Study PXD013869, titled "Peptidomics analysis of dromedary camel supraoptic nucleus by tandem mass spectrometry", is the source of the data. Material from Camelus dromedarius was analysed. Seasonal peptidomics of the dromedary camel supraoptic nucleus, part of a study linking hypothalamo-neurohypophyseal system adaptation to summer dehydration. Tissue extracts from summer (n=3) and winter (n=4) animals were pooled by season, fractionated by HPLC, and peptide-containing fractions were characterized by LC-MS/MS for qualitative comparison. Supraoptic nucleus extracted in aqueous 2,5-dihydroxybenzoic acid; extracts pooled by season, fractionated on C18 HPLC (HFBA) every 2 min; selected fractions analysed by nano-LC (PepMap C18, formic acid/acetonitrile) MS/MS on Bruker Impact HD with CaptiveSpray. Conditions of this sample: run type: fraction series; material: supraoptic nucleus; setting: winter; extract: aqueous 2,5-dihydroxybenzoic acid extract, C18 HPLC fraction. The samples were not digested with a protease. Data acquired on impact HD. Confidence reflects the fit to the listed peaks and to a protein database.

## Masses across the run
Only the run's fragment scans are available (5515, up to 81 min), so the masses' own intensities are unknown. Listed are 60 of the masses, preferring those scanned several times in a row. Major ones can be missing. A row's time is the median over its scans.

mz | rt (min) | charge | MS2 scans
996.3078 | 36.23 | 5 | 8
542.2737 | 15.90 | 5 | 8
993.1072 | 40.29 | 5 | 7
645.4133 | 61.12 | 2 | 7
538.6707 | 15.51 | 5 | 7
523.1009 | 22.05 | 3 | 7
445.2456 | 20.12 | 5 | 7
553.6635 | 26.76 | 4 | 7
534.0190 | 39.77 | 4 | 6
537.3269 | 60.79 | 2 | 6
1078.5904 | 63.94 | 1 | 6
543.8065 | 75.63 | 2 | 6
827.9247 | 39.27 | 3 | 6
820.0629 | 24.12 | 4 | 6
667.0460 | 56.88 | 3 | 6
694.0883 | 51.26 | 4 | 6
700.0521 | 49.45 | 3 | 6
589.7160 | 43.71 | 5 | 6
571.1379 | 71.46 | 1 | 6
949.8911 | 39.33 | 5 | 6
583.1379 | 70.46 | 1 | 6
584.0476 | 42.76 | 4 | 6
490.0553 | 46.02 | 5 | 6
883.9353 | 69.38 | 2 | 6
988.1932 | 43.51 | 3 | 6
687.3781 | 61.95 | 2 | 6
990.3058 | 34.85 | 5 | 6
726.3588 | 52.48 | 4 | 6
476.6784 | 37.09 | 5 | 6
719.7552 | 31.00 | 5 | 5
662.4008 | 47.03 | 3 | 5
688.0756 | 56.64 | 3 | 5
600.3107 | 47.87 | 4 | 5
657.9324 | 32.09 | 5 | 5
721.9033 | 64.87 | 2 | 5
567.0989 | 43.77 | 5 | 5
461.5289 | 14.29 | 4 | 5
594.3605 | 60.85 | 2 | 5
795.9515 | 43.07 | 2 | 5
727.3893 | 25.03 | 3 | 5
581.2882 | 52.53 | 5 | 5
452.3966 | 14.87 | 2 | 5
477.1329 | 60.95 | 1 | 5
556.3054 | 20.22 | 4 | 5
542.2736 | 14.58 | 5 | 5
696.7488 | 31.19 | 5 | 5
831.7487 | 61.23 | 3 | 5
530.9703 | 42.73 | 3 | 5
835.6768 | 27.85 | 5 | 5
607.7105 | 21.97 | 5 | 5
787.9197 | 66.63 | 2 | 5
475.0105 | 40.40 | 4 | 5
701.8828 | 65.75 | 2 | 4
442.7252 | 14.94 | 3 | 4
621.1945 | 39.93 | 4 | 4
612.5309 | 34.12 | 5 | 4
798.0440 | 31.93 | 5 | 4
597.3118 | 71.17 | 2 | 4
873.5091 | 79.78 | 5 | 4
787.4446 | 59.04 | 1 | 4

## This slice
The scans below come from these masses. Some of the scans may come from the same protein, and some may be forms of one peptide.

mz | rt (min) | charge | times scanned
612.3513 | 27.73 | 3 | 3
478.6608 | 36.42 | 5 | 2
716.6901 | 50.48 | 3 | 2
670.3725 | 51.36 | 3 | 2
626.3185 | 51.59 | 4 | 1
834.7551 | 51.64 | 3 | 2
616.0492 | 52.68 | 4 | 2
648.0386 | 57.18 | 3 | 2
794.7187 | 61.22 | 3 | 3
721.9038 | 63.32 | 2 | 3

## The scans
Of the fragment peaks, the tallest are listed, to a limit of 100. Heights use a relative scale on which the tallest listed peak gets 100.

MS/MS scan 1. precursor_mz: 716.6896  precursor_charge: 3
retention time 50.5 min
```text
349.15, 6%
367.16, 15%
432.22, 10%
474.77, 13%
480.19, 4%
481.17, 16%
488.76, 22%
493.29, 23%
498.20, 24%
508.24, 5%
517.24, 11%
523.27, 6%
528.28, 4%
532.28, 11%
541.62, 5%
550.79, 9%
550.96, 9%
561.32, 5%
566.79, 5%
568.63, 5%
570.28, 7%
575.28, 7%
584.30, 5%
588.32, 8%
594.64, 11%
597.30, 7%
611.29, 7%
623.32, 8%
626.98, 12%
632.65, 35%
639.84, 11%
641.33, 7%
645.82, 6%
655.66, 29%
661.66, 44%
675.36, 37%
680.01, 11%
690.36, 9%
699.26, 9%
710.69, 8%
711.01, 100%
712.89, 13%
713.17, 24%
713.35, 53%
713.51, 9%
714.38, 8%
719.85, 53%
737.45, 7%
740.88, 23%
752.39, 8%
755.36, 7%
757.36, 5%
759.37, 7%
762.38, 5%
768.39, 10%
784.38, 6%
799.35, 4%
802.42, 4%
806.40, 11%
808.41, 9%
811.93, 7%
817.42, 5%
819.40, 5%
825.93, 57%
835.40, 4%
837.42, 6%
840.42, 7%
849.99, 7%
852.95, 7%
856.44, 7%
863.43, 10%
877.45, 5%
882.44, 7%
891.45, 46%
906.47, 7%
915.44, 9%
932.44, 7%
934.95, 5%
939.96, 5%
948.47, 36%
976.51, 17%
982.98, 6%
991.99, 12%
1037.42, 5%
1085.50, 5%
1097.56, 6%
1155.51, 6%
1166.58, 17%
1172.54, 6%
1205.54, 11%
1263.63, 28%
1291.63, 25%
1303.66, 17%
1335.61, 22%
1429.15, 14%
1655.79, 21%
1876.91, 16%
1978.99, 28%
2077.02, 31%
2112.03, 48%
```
Annotated peaks: 349.15 [y3-18], 367.16 [y3], 432.22 [b8^2], 480.19 [y4-18], 481.17 [y4-17], 488.76 [b9^2], 493.29 [b4], 498.20 [y4], 523.27 [b10-18^2], 532.28 [b10^2], 566.79 [b11-18^2], 639.84 [b12^2], 675.36 [b13^2], 710.69 [parent-18^3], 711.01 [parent-17^3], 713.35 [y14-18^2], 740.88 [b14^2], 799.35 [y7], 817.42 [b16-17^2], 825.93 [b16^2], 863.43 [b8], 882.44 [b17-18^2], 891.45 [b17^2], 939.96 [b18-17^2], 948.47 [b18^2], 976.51 [b9], 982.98 [b19-18^2], 991.99 [b19^2], 1085.50 [y10], 1155.51 [y11-17], 1172.54 [y11]
Sequence: KQVHPDTGISSKAMGIMNSF (firm)

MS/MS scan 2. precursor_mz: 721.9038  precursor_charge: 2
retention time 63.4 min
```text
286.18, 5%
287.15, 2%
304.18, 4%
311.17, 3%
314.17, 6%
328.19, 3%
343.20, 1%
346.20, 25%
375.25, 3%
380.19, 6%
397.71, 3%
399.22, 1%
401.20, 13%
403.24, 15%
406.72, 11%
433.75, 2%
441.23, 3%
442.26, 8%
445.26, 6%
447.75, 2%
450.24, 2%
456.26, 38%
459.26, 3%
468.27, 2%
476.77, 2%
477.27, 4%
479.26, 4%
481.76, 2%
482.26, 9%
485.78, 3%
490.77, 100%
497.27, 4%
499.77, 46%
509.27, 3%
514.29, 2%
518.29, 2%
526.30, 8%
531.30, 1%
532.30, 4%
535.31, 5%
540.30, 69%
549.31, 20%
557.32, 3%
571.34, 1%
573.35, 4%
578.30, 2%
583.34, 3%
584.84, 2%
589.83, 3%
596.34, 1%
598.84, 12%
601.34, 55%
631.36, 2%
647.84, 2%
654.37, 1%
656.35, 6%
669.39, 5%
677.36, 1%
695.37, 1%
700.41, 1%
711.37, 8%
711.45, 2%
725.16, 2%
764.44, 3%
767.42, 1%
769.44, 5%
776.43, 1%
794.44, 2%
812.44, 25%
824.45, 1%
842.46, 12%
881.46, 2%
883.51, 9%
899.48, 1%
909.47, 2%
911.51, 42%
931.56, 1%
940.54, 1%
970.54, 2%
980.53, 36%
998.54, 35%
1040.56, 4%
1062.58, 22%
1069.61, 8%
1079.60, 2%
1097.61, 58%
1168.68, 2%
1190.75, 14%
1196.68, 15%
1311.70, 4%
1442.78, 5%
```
Annotated peaks: 286.18 [int(VSV)], 287.15 [b2-17], 304.18 [b2], 311.17 [int(PNV)], 314.17 [int(VVD)], 328.19 [y3-18], 346.20 [y3], 375.25 [a3], 401.20 [int(SVVD)], 403.24 [b3], 406.72 [b7^2], 447.75 [b8-17^2], 456.26 [b8^2], 490.77 [b9-18^2], 497.27 [int(PNVSV)], 499.77 [b9^2], 509.27 [int(PTPNV)], 514.29 [y5-18], 532.30 [y5], 540.30 [b10-18^2], 549.31 [b10^2], 573.35 [a5], 583.34 [b5-18], 589.83 [b11-18^2], 596.34 [int(PNVSVV)], 598.84 [b11^2], 601.34 [b5], 631.36 [y6], 647.84 [b12-17^2], 656.35 [b12^2], 812.44 [b7], 824.45 [y8-18], 842.46 [y8], 883.51 [a8], 911.51 [b8], 970.54 [a9], 980.53 [b9-18], 998.54 [b9], 1040.56 [y10], 1069.61 [a10], 1079.60 [b10-18], 1097.61 [b10], 1168.68 [a11], 1196.68 [b11], 1311.70 [b12]
Sequence: FRVPTPNVSVVDL (firm)

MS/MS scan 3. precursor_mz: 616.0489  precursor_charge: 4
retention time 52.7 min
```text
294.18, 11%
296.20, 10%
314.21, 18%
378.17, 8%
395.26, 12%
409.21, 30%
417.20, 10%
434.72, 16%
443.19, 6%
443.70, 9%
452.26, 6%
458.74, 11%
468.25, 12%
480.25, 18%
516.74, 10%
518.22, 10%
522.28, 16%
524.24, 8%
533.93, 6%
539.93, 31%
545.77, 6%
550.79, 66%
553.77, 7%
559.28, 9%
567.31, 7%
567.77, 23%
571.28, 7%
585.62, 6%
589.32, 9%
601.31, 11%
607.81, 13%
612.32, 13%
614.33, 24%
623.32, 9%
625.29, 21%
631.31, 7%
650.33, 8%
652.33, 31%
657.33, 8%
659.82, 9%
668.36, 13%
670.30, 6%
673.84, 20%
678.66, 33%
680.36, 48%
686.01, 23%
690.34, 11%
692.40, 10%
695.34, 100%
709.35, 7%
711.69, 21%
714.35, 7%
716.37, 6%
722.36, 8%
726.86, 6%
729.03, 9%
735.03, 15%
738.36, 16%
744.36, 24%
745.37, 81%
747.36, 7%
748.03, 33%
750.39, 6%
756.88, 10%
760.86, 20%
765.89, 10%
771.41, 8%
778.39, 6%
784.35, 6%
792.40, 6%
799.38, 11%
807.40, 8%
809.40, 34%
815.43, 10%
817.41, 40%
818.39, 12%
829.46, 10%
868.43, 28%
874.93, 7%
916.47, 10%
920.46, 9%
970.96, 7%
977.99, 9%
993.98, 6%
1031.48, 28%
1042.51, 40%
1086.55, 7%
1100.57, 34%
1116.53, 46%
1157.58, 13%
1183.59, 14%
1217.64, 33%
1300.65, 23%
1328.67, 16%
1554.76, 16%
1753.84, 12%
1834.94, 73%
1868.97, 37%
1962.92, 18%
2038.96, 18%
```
Annotated peaks: -
Sequence: unassigned

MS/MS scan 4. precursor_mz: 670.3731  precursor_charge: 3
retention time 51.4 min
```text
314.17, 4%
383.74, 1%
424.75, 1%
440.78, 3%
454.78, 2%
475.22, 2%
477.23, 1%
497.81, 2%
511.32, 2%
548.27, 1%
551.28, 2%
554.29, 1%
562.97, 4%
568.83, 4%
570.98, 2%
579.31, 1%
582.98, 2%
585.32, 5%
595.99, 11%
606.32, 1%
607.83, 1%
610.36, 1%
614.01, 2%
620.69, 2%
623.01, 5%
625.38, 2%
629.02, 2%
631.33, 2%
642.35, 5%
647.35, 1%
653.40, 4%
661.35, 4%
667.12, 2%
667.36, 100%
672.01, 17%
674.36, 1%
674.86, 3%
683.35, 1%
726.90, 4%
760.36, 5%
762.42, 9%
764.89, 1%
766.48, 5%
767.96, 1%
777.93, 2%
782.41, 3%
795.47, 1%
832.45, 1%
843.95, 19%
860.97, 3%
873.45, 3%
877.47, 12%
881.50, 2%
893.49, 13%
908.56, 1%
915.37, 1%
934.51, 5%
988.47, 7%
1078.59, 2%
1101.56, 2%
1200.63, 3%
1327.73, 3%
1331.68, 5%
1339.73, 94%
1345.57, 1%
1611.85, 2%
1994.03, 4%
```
Annotated peaks: 454.78 [b9^2], 475.22 [y4], 511.32 [b10^2], 551.28 [y9^2], 568.83 [b11^2], 579.31 [b6-17], 585.32 [y15^3], 607.83 [y10^2], 625.38 [b12^2], 631.33 [y5], 760.36 [y6], 764.89 [y13^2], 767.96 [b14^2], 795.47 [b8], 873.45 [y7], 877.47 [y15^2], 908.56 [b9], 988.47 [y8], 1101.56 [y9]
Sequence: AAIPKDKAILDIERPDLM (good)

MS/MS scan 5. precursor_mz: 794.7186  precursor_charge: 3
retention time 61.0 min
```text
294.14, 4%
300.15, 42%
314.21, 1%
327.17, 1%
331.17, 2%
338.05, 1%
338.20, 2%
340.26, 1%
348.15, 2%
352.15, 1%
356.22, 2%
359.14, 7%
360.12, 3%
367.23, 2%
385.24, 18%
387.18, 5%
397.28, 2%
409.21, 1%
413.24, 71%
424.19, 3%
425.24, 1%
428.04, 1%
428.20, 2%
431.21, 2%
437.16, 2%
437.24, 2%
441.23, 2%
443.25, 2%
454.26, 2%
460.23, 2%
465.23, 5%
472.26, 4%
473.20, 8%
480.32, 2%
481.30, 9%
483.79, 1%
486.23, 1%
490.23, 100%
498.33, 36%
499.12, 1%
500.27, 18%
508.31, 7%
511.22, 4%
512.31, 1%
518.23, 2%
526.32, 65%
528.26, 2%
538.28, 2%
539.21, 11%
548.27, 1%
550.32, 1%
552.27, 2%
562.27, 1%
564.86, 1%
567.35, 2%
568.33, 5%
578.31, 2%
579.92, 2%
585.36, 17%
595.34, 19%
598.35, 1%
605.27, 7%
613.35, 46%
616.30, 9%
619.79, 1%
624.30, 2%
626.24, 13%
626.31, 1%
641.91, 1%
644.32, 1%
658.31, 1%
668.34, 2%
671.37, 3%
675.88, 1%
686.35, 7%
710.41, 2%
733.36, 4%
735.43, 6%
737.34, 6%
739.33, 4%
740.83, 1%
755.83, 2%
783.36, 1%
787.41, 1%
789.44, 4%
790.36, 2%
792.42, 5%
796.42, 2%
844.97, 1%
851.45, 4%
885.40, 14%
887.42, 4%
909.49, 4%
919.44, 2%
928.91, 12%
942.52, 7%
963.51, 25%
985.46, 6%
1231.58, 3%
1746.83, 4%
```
Annotated peaks: 294.14 [y2], 300.15 [b3], 348.15 [int(SPY)], 356.22 [int(ELL)], 385.24 [a4], 413.24 [b4], 424.19 [int(PYY)], 431.21 [y3], 498.33 [a5], 508.31 [b5-18], 518.23 [y4], 526.32 [b5], 539.21 [int(PYYD)], 585.36 [a6], 595.34 [b6-18], 605.27 [y5], 613.35 [b6], 616.30 [y10^2], 710.41 [b7], 733.36 [y6], 885.40 [y14^2], 919.44 [y7], 928.91 [y15^2], 985.46 [y16^2], 1231.58 [y10]
Sequence: LGELLSPYYDPSQWKSSHFQ (firm)

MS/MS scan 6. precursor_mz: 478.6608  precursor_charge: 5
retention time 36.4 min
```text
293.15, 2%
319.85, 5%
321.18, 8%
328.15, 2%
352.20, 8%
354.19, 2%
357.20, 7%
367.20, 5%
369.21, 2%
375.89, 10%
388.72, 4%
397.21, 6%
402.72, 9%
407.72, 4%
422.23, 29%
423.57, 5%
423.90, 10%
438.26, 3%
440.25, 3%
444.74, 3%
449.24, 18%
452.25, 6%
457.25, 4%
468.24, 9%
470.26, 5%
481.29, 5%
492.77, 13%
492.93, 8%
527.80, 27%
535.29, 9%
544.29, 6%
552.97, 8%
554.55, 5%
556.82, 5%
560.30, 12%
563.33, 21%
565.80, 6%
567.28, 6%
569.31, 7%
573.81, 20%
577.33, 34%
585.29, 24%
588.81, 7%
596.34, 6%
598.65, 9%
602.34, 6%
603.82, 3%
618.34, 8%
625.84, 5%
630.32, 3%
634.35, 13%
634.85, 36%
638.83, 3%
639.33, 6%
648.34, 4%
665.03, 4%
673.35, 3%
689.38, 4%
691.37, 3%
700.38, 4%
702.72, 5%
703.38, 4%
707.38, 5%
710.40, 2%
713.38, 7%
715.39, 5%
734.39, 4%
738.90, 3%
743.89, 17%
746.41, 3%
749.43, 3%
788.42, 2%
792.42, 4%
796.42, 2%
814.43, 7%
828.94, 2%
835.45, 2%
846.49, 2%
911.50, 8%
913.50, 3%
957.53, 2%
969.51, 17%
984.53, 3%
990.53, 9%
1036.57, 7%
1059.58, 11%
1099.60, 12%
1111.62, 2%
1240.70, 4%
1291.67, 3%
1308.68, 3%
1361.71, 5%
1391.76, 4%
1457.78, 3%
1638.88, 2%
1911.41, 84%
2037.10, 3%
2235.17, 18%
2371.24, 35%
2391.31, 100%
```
Annotated peaks: 293.15 [y5^2], 321.18 [y3], 357.20 [y6^2], 367.20 [b7^2], 369.21 [a4], 397.21 [b4], 402.72 [b8^2], 407.72 [y7^2], 422.23 [y4], 452.25 [b9^2], 457.25 [y8^2], 468.24 [b5], 492.77 [y9^2], 492.93 [b15^3], 552.97 [y16^3], 556.82 [y10^2], 567.28 [y5-18], 585.29 [y5], 588.81 [b12^2], 596.34 [b6], 598.65 [y17^3], 602.34 [b18^3], 630.32 [b13-18^2], 639.33 [b13^2], 665.03 [y19^3], 691.37 [y13-18^2], 700.38 [y13^2], 702.72 [y20^3], 703.38 [b14^2], 713.38 [y6], 715.39 [b7-18], 738.90 [b15^2], 743.89 [y14^2], 788.42 [b16^2], 796.42 [y7-18], 814.43 [y7], 828.94 [y16^2], 913.50 [y8], 984.53 [y9], 990.53 [b10], 1638.88 [y16-18], 2235.17 [y21]
Sequence: PGELAKHAVSEGTKAVTKYTSSK (firm)

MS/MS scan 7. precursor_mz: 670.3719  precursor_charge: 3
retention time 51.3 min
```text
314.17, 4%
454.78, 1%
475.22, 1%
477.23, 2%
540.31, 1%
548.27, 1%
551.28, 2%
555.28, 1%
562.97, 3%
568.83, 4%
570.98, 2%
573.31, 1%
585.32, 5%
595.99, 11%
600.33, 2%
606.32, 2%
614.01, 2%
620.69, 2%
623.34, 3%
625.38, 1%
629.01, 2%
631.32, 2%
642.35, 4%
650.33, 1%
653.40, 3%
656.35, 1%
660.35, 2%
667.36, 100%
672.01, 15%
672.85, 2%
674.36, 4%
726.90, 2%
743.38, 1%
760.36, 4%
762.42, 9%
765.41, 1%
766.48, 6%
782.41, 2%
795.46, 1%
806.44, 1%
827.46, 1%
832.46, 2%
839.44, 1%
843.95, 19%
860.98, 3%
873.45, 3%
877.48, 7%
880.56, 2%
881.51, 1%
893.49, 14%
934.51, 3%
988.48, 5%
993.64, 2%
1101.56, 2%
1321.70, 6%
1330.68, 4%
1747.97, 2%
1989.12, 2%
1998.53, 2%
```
Same precursor as scan 4 and at about the same time. Shared peaks include that scan's y5, y6, y7, y8, y9, y9^2, y15^2 and y15^3.
Annotated peaks: 454.78 [b9^2], 475.22 [y4], 551.28 [y9^2], 568.83 [b11^2], 585.32 [y15^3], 625.38 [b12^2], 631.32 [y5], 760.36 [y6], 873.45 [y7], 877.48 [y15^2], 988.48 [y8], 1101.56 [y9]
Sequence: AAIPKDKAILDIERPDLM (good)

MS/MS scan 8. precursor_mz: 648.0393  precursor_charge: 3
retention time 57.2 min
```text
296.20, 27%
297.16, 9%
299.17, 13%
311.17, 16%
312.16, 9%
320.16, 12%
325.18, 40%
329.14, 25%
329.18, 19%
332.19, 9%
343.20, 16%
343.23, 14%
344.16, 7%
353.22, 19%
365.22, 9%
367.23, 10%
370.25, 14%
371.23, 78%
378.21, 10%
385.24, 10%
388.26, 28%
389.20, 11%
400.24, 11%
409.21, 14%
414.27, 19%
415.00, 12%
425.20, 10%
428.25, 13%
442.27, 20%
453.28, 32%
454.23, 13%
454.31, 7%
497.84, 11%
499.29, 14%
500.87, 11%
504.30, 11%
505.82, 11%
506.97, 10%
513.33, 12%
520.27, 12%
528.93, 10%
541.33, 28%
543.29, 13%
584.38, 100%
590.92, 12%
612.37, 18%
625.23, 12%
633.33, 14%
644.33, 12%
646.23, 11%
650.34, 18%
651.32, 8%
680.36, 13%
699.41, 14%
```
Annotated peaks: 325.18 [int(PVQ)], 343.20 [int(TAVA)], 343.23 [a4], 353.22 [b4-18], 371.23 [b4], 388.26 [y3], 414.27 [a5], 442.27 [b5], 453.28 [int(PVQK)], 541.33 [b6], 584.38 [y5], 612.37 [b7], 699.41 [y6]
Sequence: IGVTAVAFNKELDPVQKL (good)

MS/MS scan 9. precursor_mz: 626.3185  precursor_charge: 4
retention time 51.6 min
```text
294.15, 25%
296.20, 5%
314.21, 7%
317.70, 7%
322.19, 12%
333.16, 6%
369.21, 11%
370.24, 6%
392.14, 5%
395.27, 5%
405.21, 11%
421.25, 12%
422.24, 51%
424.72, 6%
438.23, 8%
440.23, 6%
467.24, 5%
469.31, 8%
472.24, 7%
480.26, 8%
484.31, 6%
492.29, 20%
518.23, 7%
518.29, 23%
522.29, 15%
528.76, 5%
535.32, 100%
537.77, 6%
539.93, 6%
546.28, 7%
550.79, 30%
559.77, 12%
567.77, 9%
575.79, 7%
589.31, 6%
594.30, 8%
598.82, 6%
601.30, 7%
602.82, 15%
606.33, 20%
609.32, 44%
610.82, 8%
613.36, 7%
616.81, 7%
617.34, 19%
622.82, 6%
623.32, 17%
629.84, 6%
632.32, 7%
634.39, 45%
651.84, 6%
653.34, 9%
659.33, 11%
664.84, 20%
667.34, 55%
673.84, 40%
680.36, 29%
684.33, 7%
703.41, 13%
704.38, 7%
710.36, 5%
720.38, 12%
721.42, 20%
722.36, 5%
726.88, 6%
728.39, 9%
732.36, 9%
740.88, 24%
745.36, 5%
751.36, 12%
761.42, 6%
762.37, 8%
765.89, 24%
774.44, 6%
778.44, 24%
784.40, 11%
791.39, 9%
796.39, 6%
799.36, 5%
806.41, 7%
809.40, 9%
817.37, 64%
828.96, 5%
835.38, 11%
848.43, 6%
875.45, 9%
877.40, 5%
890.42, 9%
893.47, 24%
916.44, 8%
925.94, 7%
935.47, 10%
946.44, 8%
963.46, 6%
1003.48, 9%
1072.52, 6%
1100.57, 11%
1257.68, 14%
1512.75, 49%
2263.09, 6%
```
Annotated peaks: 317.70 [y5^2], 322.19 [b3], 370.24 [int(LKQ)], 392.14 [int(FED)], 405.21 [y3-17], 421.25 [b4], 422.24 [y3], 424.72 [b8^2], 438.23 [y8-18^2], 469.31 [int(VLKQ)], 492.29 [b5], 518.29 [y4-17], 535.32 [y4], 537.77 [b10-17^2], 546.28 [b10^2], 589.31 [b6-17], 602.82 [b11^2], 606.33 [b6], 634.39 [y5], 667.34 [b12^2], 703.41 [y6-18], 720.38 [b7], 721.42 [y6], 732.36 [b13-17^2], 740.88 [b13^2], 761.42 [y7-17], 778.44 [y7], 796.39 [b14-18^2], 848.43 [b8], 875.45 [y8-18], 893.47 [y8], 925.94 [b17-18^2], 935.47 [a9], 946.44 [b9-17], 963.46 [b9]
Sequence: IHAVANNQDKLEFEDGSVLKQF (firm)

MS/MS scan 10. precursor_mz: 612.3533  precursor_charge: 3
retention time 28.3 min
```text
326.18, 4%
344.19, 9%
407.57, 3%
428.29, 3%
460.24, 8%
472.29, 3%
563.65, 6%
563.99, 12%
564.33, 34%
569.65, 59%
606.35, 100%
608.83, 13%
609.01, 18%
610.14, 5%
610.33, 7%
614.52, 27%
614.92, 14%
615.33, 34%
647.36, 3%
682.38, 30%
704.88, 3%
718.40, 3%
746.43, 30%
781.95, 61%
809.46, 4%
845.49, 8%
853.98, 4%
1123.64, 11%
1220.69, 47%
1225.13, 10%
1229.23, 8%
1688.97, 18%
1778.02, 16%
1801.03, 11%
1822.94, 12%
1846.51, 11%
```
Annotated peaks: 326.18 [b4-18], 344.19 [b4], 428.29 [y4], 472.29 [b5], 564.33 [y10-18^2], 606.35 [parent-18^3], 647.36 [b12^2], 682.38 [y12^2], 746.43 [y13^2], 781.95 [y14^2], 809.46 [b15^2], 845.49 [y7], 1778.02 [y16]
Sequence: GSKAKFAGRSFRNPLAK (firm)

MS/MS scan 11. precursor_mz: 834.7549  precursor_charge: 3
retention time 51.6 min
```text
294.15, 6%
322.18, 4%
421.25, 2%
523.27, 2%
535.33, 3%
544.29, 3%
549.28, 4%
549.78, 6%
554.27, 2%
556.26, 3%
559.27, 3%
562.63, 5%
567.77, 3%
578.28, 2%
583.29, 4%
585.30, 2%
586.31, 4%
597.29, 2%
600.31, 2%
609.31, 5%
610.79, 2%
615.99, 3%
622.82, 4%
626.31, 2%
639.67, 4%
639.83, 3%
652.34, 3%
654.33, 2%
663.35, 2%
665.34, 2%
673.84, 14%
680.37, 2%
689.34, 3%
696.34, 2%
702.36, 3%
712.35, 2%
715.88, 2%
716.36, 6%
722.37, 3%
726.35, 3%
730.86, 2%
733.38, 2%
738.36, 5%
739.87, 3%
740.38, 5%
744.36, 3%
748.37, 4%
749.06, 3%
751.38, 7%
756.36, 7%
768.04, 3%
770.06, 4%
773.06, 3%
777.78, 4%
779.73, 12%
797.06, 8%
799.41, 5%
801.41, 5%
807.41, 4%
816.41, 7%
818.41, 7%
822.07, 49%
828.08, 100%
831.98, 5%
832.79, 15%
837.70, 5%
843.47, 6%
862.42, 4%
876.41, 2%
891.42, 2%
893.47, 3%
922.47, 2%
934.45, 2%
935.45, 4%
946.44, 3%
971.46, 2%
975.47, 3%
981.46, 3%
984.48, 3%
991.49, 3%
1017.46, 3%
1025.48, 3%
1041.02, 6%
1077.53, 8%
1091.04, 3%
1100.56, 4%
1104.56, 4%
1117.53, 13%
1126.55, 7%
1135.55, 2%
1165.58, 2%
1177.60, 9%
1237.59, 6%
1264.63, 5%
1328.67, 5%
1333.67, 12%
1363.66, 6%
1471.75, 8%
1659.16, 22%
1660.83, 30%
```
The same neutral mass as scan 9, at another charge and at about the same time. Recurring here: that scan's b3, b4, y4 and y8.
Annotated peaks: 294.15 [y2], 322.18 [b3], 421.25 [b4], 535.33 [y4], 585.30 [y10^2], 702.36 [b7-18], 751.38 [y20^3], 797.06 [y21^3], 891.42 [b16^2], 893.47 [y8], 946.44 [b9-17], 975.47 [b18-18^2], 984.48 [b18^2], 1041.02 [b19^2], 1091.04 [y19^2], 1126.55 [y20^2], 1333.67 [b12]
Sequence: IHAVANNQDKLEFEDGSVLKQF (good)

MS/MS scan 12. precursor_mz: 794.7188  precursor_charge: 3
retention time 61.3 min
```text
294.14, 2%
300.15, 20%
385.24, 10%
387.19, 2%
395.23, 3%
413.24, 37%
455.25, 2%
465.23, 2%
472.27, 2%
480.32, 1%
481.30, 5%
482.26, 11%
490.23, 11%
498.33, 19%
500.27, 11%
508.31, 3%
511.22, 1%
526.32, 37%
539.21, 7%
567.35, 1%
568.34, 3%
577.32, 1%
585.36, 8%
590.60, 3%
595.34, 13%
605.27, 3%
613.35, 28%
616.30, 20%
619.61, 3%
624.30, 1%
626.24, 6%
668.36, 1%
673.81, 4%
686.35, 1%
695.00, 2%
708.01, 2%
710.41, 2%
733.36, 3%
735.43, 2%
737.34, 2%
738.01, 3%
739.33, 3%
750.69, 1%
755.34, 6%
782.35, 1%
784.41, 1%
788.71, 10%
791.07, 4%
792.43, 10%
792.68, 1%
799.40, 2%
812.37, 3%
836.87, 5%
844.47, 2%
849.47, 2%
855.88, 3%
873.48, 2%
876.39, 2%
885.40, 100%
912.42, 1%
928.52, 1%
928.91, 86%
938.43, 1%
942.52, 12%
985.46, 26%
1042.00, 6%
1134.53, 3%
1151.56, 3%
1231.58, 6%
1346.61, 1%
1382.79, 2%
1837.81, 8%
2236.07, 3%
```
Same precursor as scan 5 and at about the same time. Shared peaks include scan 5's y2, y5, y6, y10, y10^2, y14^2, y15^2 and y16^2.
Annotated peaks: 294.14 [y2], 300.15 [b3], 385.24 [a4], 395.23 [b4-18], 413.24 [b4], 498.33 [a5], 508.31 [b5-18], 511.22 [int(SPYY)], 526.32 [b5], 539.21 [int(PYYD)], 585.36 [a6], 595.34 [b6-18], 605.27 [y5], 613.35 [b6], 616.30 [y10^2], 673.81 [y11^2], 695.00 [y17^3], 710.41 [b7], 733.36 [y6], 738.01 [y18^3], 755.34 [y12^2], 788.71 [parent-18^3], 836.87 [y13^2], 876.39 [y14-18^2], 885.40 [y14^2], 928.91 [y15^2], 985.46 [y16^2], 1042.00 [y17^2], 1134.53 [y9], 1151.56 [b10], 1231.58 [y10], 1346.61 [y11], 2236.07 [b19]
Sequence: LGELLSPYYDPSQWKSSHFQ (firm)

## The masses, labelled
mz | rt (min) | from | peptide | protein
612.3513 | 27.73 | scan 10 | GSKAKFAGRSFRNPLAK | Enolase (A0A5N4DC45)
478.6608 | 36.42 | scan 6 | PGELAKHAVSEGTKAVTKYTSSK | Histone H4 (A0A5N4CT25)
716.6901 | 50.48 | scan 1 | KQVHPDTGISSKAMGIMNSF | Histone H4 (A0A5N4CT25)
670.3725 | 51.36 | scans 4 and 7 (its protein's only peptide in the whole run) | AAIPKDKAILDIERPDLM | Dematin (rests on one peptide)
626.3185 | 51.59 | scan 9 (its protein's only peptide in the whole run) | IHAVANNQDKLEFEDGSVLKQF | Ubiquitin carboxyl-terminal hydrolase (A0A5N4EGQ9) (rests on one peptide)
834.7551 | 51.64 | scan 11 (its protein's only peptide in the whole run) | IHAVANNQDKLEFEDGSVLKQF | Ubiquitin carboxyl-terminal hydrolase (A0A5N4EGQ9) (rests on one peptide)
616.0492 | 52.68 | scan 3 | unknown | -
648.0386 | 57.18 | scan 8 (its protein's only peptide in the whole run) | IGVTAVAFNKELDPVQKL | ATP synthase peripheral stalk subunit F6, mitochondrial (A0A5N4EK76) (rests on one peptide)
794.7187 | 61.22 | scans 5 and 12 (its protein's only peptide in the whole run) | LGELLSPYYDPSQWKSSHFQ | Secretogranin-1 (A0A5N4CV86) (rests on one peptide)
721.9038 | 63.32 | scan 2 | FRVPTPNVSVVDL | Glyceraldehyde-3-phosphate dehydrogenase (A0A5N4C6U9)

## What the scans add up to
- Scans 1 and 6: 2 peptides of Histone H4 (Cadr_000022244, A0A5N4CT25). These scans cover residues 85-104 and 142-164 of its 323 residues.